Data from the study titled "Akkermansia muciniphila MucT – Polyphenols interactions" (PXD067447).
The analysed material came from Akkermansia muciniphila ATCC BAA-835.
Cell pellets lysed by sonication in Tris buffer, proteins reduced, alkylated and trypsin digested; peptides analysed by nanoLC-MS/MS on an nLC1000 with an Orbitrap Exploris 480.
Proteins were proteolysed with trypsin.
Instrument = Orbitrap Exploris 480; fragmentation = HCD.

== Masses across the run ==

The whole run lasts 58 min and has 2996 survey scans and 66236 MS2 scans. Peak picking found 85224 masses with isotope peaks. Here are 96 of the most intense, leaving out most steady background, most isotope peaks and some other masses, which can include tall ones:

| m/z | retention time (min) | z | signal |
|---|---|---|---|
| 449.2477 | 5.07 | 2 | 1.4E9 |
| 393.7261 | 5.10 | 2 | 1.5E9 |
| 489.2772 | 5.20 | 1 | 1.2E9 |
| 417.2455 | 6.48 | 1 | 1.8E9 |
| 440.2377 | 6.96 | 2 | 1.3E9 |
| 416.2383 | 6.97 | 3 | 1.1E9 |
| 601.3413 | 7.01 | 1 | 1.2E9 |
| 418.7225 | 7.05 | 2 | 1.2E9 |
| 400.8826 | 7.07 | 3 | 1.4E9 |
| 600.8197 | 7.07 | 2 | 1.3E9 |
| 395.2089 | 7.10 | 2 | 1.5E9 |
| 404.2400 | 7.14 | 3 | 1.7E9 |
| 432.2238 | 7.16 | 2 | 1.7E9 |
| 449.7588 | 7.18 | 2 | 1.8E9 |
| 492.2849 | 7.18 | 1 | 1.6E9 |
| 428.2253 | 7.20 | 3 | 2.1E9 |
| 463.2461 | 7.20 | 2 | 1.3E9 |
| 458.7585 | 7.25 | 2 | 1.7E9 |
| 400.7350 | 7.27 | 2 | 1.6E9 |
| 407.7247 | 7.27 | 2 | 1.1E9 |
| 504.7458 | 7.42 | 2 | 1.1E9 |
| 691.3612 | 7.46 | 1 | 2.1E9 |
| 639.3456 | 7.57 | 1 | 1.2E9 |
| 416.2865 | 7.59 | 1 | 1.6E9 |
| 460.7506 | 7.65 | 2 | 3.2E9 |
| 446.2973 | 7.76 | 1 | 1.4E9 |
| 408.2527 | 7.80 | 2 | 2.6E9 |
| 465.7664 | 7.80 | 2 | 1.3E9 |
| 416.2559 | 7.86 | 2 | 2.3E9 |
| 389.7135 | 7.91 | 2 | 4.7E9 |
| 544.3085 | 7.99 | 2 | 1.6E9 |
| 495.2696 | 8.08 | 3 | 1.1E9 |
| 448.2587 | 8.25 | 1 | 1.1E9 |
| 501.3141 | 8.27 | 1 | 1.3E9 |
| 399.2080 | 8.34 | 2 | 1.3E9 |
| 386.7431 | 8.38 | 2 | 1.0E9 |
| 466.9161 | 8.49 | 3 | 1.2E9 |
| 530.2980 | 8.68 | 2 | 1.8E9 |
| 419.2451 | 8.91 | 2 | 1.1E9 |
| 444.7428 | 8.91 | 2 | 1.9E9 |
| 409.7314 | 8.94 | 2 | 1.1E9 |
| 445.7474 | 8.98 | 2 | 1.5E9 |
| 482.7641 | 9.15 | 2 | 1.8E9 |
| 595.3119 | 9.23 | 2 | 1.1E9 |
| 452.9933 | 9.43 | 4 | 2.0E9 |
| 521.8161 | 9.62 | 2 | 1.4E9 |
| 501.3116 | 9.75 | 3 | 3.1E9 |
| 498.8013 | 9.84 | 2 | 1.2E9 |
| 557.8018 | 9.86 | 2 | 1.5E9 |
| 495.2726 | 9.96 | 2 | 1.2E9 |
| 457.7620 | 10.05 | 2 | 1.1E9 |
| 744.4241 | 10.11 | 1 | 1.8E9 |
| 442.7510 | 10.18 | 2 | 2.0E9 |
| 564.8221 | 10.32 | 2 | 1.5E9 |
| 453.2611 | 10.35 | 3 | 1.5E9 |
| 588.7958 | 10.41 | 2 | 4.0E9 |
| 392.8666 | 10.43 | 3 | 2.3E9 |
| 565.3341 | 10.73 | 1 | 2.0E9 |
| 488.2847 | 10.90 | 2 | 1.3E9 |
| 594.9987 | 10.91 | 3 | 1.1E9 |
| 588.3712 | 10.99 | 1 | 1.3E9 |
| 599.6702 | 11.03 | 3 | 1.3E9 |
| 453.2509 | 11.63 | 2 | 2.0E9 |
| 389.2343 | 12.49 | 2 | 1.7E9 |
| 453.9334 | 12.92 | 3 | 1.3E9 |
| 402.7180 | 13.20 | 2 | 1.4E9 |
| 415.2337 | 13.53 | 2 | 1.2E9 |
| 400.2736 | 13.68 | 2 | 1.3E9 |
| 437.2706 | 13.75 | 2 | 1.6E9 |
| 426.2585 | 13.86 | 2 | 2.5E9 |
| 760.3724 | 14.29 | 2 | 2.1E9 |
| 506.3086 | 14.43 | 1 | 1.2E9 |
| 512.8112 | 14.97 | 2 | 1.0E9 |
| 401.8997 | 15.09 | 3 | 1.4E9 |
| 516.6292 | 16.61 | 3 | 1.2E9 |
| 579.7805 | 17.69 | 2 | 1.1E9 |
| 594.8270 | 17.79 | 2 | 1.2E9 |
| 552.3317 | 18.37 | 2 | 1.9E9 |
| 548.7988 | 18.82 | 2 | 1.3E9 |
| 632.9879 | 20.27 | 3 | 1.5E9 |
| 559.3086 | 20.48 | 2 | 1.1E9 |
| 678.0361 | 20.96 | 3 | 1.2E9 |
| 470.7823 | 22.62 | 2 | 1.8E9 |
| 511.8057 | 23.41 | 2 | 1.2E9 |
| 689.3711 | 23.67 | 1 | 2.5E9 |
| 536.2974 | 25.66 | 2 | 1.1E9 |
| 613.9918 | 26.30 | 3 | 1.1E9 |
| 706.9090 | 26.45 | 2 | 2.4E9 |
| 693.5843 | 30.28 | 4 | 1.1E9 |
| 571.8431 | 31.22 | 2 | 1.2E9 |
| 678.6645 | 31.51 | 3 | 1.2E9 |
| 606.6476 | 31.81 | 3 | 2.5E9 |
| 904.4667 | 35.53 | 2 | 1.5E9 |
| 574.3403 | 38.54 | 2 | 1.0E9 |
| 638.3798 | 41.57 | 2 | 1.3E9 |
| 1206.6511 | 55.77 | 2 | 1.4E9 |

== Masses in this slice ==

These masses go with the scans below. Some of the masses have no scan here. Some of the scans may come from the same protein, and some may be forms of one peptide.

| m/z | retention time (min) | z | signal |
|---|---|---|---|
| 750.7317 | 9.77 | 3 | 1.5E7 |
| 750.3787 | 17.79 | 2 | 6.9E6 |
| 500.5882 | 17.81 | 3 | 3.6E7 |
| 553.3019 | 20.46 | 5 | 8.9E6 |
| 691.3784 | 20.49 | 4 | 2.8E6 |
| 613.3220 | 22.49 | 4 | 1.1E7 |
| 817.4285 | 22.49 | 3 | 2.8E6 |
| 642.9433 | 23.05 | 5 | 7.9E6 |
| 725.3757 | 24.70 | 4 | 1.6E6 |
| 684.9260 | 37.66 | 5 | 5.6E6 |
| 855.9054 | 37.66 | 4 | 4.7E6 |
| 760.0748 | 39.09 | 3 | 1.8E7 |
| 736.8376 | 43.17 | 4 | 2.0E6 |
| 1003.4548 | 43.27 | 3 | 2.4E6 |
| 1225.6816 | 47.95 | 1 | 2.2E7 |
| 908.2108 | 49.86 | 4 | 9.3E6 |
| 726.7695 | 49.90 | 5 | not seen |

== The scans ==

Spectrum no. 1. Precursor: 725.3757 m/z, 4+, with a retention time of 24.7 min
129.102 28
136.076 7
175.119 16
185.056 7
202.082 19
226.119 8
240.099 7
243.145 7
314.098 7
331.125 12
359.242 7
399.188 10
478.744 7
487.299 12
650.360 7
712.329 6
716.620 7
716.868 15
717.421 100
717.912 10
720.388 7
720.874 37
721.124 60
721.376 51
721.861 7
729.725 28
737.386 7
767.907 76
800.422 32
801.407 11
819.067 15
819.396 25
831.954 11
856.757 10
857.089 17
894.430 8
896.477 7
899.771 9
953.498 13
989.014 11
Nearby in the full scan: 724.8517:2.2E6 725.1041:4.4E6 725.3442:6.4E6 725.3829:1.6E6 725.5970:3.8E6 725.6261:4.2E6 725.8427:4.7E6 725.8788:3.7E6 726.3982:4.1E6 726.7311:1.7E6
Best candidate: EQNKPDPLANEKPAEEKLLMRYER (90%)
From: Carboxyl-terminal protease (Amuc_1631, B2UM07)
Assigned peaks: imm(Y) = 136.08; y(1) = 175.12; b(2)-H2O = 240.10; internal NK = 243.15; b(6) = 712.33; prec-H2O^4 = 720.87; prec-NH3^4 = 721.12; prec-NH3^4 M+1 = 721.38; y(18)^3 = 729.73; y(12)^2 = 767.91; y(20)^3 = 800.42; y(13)^2 = 831.95; y(14)^2 = 896.48; y(15)^2 = 953.50; y(16)^2 = 989.01
Probably co-isolated: SNEINLQEFKMHEKDSGSSSYQIAR (4+), giving b(2) = 202.08; b(3) = 331.13; y(3) = 359.24; y(4) = 487.30; y(5) = 650.36

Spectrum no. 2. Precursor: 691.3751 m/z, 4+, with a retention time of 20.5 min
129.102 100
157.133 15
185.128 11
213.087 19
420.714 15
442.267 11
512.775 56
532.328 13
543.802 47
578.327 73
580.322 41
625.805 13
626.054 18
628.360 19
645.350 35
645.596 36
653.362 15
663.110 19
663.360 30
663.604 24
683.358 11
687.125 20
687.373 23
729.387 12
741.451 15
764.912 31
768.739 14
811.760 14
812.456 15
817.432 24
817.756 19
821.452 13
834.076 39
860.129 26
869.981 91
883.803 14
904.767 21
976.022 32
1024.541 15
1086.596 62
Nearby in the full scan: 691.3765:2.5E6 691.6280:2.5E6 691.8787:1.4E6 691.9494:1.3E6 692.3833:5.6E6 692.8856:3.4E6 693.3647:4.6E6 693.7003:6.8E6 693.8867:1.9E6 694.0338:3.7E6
Best candidate: LAKEQNKPDPLANEKPAEEKLLMR (90%)
From: Carboxyl-terminal protease (Amuc_1631, B2UM07)
Assigned peaks: a(2) = 157.13; b(2) = 185.13; internal PD = 213.09; b(4) = 442.27; b(9)^2 = 512.78; y(4) = 532.33; y(9)^2 = 543.80; y(15)^3 = 580.32; y(22)^4 = 645.35; y(22)^4 M+1 = 645.60; b(12)^2 = 653.36; y(23)^4 = 663.11; y(11)-H2O^2 = 663.36; prec-NH3^4 = 687.13; prec-NH3^4 M+1 = 687.37; y(12)^2 = 729.39; y(13)^2 = 764.91; b(7) = 812.46; y(21)^3 = 817.43; y(14)^2 = 821.45; y(22)^3 = 860.13; y(15)^2 = 869.98; y(23)^3 = 883.80; y(17)^2 = 976.02; b(9) = 1024.54; y(9) = 1086.60

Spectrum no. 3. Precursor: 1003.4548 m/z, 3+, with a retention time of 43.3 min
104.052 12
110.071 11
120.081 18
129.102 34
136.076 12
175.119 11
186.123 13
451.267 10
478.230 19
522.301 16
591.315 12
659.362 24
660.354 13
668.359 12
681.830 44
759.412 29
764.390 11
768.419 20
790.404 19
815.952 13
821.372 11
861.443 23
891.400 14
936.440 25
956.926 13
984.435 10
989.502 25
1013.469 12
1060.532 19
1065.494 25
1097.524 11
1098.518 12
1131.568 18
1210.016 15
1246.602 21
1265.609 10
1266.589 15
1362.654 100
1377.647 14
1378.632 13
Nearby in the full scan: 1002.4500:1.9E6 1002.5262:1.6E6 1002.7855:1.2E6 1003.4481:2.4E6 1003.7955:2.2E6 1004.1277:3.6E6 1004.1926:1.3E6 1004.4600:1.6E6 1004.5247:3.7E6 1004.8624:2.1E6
Best candidate: YGKELDDYLMSGQMMDAAQAMHALYR (99%)
From: Carboxyl-terminal protease (Amuc_1631, B2UM07)
Assigned peaks: imm(M) = 104.05; imm(H) = 110.07; imm(Y) = 136.08; y(1) = 175.12; y(3) = 451.27; b(4) = 478.23; y(4) = 522.30; b(5) = 591.32; y(5) = 659.36; y(6) = 790.40; b(7) = 821.37; y(7) = 861.44; b(8) = 984.44; y(8) = 989.50; y(9) = 1060.53; b(9) = 1097.52; y(10) = 1131.57; y(11) = 1246.60; y(12) = 1377.65

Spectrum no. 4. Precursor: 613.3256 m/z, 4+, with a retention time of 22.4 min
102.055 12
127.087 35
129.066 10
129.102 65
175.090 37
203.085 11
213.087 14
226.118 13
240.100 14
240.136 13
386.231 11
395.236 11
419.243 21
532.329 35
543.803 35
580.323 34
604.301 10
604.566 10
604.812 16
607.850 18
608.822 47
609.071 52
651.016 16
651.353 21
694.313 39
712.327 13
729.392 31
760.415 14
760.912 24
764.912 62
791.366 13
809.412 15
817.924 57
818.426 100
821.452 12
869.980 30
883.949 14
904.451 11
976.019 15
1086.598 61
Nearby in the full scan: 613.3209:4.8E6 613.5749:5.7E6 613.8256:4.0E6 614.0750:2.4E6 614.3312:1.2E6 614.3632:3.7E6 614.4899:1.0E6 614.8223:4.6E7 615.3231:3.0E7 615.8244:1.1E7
Relative to scan 2, this peptide measures about 312.20 Da lighter. The peaks in common include scan 2's y(9), y(9)^2, y(12)^2, y(13)^2, y(14)^2, y(15)^2, y(15)^3 and y(17)^2. Moved by the same mass: that scan's b(9) to 712.33 (b(6) here).
Best candidate: EQNKPDPLANEKPAEEKLLMR (99%)
From: Carboxyl-terminal protease (Amuc_1631, B2UM07)
Assigned peaks: a(1) = 102.06; internal PD = 213.09; b(2)-H2O = 240.10; y(6)-H2O^2 = 386.23; y(6)^2 = 395.24; y(3) = 419.24; y(4) = 532.33; y(9)^2 = 543.80; y(15)^3 = 580.32; y(10)^2 = 607.85; prec-H2O^4 = 608.82; prec-NH3^4 = 609.07; y(17)^3 = 651.02; y(17)^3 M+1 = 651.35; b(6)-H2O = 694.31; b(6) = 712.33; y(12)^2 = 729.39; y(13)^2 = 764.91; b(7)-H2O = 791.37; y(14)^2 = 821.45; y(15)^2 = 869.98; b(8)-H2O = 904.45; y(17)^2 = 976.02; y(9) = 1086.60

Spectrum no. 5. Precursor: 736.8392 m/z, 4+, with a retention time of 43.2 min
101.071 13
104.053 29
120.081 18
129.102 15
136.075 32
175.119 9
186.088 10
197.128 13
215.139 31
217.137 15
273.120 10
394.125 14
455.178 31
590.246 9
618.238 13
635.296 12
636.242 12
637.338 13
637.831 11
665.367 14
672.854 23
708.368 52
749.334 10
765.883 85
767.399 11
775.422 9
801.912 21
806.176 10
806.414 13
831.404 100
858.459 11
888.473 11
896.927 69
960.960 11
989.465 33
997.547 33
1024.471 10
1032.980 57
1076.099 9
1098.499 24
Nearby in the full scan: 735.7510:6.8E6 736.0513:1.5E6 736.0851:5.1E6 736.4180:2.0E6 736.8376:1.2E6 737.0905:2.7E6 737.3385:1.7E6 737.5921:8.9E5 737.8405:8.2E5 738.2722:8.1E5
Best candidate: ELDDYLMSGQMMDAAQAMHALYRQR (99%)
From: Carboxyl-terminal protease (Amuc_1631, B2UM07)
Assigned peaks: imm(Q) = 101.07; imm(M) = 104.05; imm(Y) = 136.08; y(1) = 175.12; internal GQ = 186.09; a(2) = 215.14; internal SGQ = 273.12; internal DDY = 394.13; b(4)-H2O = 455.18; b(5)-H2O = 618.24; y(10)^2 = 637.34; y(11)^2 = 672.85; y(12)^2 = 708.37; b(6) = 749.33; y(13)^2 = 765.88; y(14)^2 = 831.40; y(15)^2 = 896.93; y(16)^2 = 960.96; y(17)^2 = 989.47; y(18)-NH3^2 = 1024.47; y(18)^2 = 1032.98; y(19)^2 = 1098.50

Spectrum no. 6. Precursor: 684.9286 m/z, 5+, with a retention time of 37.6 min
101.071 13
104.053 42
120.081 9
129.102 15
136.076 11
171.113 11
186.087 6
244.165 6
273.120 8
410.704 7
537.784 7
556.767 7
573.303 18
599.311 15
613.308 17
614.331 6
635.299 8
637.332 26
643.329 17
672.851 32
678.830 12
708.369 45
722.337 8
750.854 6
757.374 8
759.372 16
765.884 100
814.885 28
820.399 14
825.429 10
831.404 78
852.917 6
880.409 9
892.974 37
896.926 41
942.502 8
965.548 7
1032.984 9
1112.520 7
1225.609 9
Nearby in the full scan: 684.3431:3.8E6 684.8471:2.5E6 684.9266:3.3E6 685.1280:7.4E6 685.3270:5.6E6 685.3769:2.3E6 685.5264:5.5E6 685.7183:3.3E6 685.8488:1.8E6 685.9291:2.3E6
Against scan 5, the neutral mass is about 476.28 Da heavier. Shared peaks include that scan's y(10)^2, y(11)^2, y(12)^2, y(13)^2, y(14)^2, y(15)^2 and y(18)^2. Moved by the same mass: that scan's b(6) to 1225.61 (b(10) here).
Best candidate: KYGKELDDYLMSGQMMDAAQAMHALYRQR (90%)
From: Carboxyl-terminal protease (Amuc_1631, B2UM07)
Assigned peaks: imm(Q) = 101.07; imm(M) = 104.05; imm(Y) = 136.08; internal GQ = 186.09; internal SGQ = 273.12; y(8)^2 = 537.78; b(9)^2 = 556.77; y(9)^2 = 573.30; b(10)^2 = 613.31; y(10)^2 = 637.33; y(11)^2 = 672.85; b(11)^2 = 678.83; y(12)^2 = 708.37; b(13)^2 = 750.85; y(13)-NH3^2 = 757.37; y(13)^2 = 765.88; b(14)^2 = 814.89; y(14)^2 = 831.40; b(15)^2 = 880.41; y(15)^2 = 896.93; y(18)^2 = 1032.98; b(9) = 1112.52; b(10) = 1225.61

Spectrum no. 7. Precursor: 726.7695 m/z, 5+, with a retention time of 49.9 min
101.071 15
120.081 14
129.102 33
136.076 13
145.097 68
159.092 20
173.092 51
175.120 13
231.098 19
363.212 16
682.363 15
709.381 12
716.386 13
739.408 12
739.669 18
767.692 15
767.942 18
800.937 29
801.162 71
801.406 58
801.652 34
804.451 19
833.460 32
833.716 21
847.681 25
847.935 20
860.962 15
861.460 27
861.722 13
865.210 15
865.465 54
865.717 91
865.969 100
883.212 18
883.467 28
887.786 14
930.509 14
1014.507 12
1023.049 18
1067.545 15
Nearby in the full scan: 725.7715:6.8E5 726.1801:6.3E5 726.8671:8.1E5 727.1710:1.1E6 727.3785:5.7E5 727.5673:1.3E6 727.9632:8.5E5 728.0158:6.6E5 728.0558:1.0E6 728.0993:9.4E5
Best candidate: TAAWPKDEAEMQQVWKDMVEEQLLSEILRR (60%)
From: Carboxyl-terminal protease (Amuc_1631, B2UM07), if the peptide is right
Assigned peaks: imm(Q) = 101.07; a(2) = 145.10; imm(W) = 159.09; b(2) = 173.09; y(1) = 175.12; y(16)^3 = 682.36; y(14)^2 = 865.97; y(16)^2 = 1023.05; y(26)^3 = 1067.55

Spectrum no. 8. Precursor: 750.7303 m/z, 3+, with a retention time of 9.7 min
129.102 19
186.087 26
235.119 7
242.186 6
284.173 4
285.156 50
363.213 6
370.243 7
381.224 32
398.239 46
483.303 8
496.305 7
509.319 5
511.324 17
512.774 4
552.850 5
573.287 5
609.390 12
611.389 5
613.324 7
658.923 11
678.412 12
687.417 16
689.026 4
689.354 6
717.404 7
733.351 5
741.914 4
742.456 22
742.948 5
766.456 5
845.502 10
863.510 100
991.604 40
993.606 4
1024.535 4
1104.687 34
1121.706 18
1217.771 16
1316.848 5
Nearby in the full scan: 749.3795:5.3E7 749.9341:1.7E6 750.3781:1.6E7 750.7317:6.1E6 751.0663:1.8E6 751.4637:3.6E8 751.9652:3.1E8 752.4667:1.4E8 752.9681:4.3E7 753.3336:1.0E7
Best candidate: LAKEQNKPDPLANEKPAEEK isolated at M+1 (60%)
From: Carboxyl-terminal protease (Amuc_1631, B2UM07), if the peptide is right
Assigned peaks: y(1)-H2O = 129.10; b(9)^2 = 512.77; y(5) = 573.29; y(11)^2 = 613.32; y(18)^3 = 689.03; b(9) = 1024.54

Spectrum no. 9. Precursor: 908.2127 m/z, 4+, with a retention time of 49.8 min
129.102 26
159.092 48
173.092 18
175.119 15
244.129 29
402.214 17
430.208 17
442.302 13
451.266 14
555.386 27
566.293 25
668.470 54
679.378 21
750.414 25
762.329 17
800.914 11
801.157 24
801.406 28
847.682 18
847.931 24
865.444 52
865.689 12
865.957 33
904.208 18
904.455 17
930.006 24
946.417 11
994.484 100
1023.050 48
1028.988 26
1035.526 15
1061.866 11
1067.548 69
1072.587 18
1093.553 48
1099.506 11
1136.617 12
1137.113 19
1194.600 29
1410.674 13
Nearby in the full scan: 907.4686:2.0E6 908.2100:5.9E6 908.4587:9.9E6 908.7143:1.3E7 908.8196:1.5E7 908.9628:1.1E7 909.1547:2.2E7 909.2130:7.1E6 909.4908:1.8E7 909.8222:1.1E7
Best candidate: TAAWPKDEAEMQQVWKDMVEEQLLSEILRR (90%)
From: Carboxyl-terminal protease (Amuc_1631, B2UM07)
Assigned peaks: imm(W) = 159.09; b(2) = 173.09; y(1) = 175.12; b(3) = 244.13; a(4) = 402.21; b(4) = 430.21; y(14)^2 = 865.96; y(15)^2 = 930.01; y(16)^2 = 1023.05; y(26)^3 = 1067.55; y(17)^2 = 1072.59; b(10) = 1099.51; y(18)^2 = 1136.62; y(18)^2 M+1 = 1137.11
Probably co-isolated: LKSIIIPSVSFEDTTVEDAIDYLR (3+), giving b(4) = 442.30; y(3) = 451.27; b(5) = 555.39; y(4) = 566.29; b(6) = 668.47; y(5) = 679.38; y(6) = 750.41; y(7) = 865.44; y(8) = 994.48; y(9) = 1093.55; y(10) = 1194.60; y(12) = 1410.67

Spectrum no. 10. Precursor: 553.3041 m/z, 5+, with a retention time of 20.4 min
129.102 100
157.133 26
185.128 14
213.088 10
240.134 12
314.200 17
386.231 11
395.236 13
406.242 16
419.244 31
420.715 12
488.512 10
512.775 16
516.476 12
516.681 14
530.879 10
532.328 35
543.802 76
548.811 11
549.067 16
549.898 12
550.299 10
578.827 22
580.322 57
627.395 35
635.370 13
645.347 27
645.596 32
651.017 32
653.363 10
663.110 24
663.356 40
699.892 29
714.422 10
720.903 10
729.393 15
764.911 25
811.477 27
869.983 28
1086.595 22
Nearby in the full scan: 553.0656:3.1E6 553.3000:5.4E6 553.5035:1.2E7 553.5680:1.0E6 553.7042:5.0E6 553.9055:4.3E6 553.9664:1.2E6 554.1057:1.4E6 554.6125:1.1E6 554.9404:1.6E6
Same neutral mass as scan 2, in a different charge state and at about the same time. Shared peaks include that scan's b(12)^2, y(4), y(9), y(9)^2, y(12)^2, y(13)^2, y(15)^2 and y(15)^3.
Best candidate: LAKEQNKPDPLANEKPAEEKLLMR (90%)
From: Carboxyl-terminal protease (Amuc_1631, B2UM07)
Assigned peaks: a(2) = 157.13; b(2) = 185.13; internal PD = 213.09; y(6)-H2O^2 = 386.23; y(6)^2 = 395.24; y(3) = 419.24; b(9)^2 = 512.78; y(22)^5 = 516.48; y(22)^5 M+1 = 516.68; y(4) = 532.33; y(9)^2 = 543.80; prec-NH3^5 = 549.90; y(15)^3 = 580.32; y(17)^3 = 651.02; b(12)^2 = 653.36; y(12)^2 = 729.39; y(13)^2 = 764.91; y(15)^2 = 869.98; y(9) = 1086.60

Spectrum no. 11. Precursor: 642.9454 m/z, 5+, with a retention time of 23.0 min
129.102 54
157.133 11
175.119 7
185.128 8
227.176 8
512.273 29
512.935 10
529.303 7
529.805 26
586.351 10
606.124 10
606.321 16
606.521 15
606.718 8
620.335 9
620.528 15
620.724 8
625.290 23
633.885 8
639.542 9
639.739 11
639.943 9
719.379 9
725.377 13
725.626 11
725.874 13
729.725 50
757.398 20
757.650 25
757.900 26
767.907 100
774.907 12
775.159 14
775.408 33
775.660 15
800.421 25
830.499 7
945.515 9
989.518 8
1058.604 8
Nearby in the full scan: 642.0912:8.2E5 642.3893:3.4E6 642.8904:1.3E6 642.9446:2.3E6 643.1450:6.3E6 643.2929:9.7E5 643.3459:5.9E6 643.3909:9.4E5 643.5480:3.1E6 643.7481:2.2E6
Compared with scan 1, this peptide measures about 312.22 Da heavier. Recurring here: scan 1's y(1), y(12)^2, y(18)^3 and y(20)^3.
Best candidate: LAKEQNKPDPLANEKPAEEKLLMRYER (90%)
From: Carboxyl-terminal protease (Amuc_1631, B2UM07)
Assigned peaks: a(2) = 157.13; y(1) = 175.12; b(2) = 185.13; y(12)^3 = 512.27; y(25)^5 = 606.12; y(25)^5 M+1 = 606.32; y(25)^5 M+2 = 606.52; y(25)^5 M+3 = 606.72; prec-NH3^5 = 639.54; prec-NH3^5 M+1 = 639.74; prec-NH3^5 M+2 = 639.94; y(11)^2 = 719.38; y(18)^3 = 729.73; y(12)^2 = 767.91; b(14)^2 = 774.91; y(20)^3 = 800.42

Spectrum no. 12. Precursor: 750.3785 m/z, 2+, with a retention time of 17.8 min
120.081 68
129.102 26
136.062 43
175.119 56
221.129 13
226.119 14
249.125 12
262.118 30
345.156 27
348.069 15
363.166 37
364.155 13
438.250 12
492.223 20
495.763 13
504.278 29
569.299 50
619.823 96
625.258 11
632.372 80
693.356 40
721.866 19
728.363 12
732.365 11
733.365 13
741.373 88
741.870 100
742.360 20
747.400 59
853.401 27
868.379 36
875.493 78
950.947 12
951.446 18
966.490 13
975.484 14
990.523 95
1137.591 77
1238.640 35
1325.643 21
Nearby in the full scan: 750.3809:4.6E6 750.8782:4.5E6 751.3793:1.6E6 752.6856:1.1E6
Best candidate: GGFTFDKDKSIER (99%)
From: Carboxyl-terminal protease (Amuc_1631, B2UM07)
Assigned peaks: imm(F) = 120.08; y(1) = 175.12; internal FT-CO = 221.13; internal FT = 249.13; b(3) = 262.12; b(4)-H2O = 345.16; b(4) = 363.17; y(7)^2 = 438.25; b(5)-H2O = 492.22; y(8)^2 = 495.76; y(4) = 504.28; y(9)^2 = 569.30; y(10)^2 = 619.82; b(6) = 625.26; y(5) = 632.37; y(11)^2 = 693.36; y(12)^2 = 721.87; prec-H2O^2 = 741.37; prec-NH3^2 = 741.87; y(6) = 747.40; b(8) = 868.38; y(7) = 875.49; y(8) = 990.52; y(9) = 1137.59; y(10) = 1238.64; b(12) = 1325.64

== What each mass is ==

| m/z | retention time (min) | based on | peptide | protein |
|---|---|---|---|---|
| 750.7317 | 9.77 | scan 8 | LAKEQNKPDPLANEKPAEEK isolated at M+1 (uncertain) | Carboxyl-terminal protease (B2UM07), if the peptide is right |
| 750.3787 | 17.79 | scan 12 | GGFTFDKDKSIER | Carboxyl-terminal protease (B2UM07) |
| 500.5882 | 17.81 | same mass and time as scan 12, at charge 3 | GGFTFDKDKSIER | Carboxyl-terminal protease (B2UM07) |
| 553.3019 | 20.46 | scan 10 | LAKEQNKPDPLANEKPAEEKLLMR | Carboxyl-terminal protease (B2UM07) |
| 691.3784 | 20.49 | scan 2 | LAKEQNKPDPLANEKPAEEKLLMR | Carboxyl-terminal protease (B2UM07) |
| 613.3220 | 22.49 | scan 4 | EQNKPDPLANEKPAEEKLLMR | Carboxyl-terminal protease (B2UM07) |
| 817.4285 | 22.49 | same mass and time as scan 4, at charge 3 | EQNKPDPLANEKPAEEKLLMR | Carboxyl-terminal protease (B2UM07) |
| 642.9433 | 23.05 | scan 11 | LAKEQNKPDPLANEKPAEEKLLMRYER | Carboxyl-terminal protease (B2UM07) |
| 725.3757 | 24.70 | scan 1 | EQNKPDPLANEKPAEEKLLMRYER | Carboxyl-terminal protease (B2UM07) |
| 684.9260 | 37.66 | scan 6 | KYGKELDDYLMSGQMMDAAQAMHALYRQR | Carboxyl-terminal protease (B2UM07) |
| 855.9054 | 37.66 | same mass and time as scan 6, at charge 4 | KYGKELDDYLMSGQMMDAAQAMHALYRQR | Carboxyl-terminal protease (B2UM07) |
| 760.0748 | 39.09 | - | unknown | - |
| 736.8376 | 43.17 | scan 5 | ELDDYLMSGQMMDAAQAMHALYRQR | Carboxyl-terminal protease (B2UM07) |
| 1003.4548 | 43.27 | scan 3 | YGKELDDYLMSGQMMDAAQAMHALYR | Carboxyl-terminal protease (B2UM07) |
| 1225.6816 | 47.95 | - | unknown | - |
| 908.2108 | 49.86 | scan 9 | TAAWPKDEAEMQQVWKDMVEEQLLSEILRR | Carboxyl-terminal protease (B2UM07) |
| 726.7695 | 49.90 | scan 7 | TAAWPKDEAEMQQVWKDMVEEQLLSEILRR (uncertain) | Carboxyl-terminal protease (B2UM07), if the peptide is right |

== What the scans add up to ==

- Scans 1, 2, 3, 4, 5, 6, 9, 10, 11 and 12: 9 peptides of Carboxyl-terminal protease (Amuc_1631, B2UM07). These scans cover residues 96-124, 139-151, 156-185 and 191-217 of its 748 residues. Scans 7 and 8 may belong here too.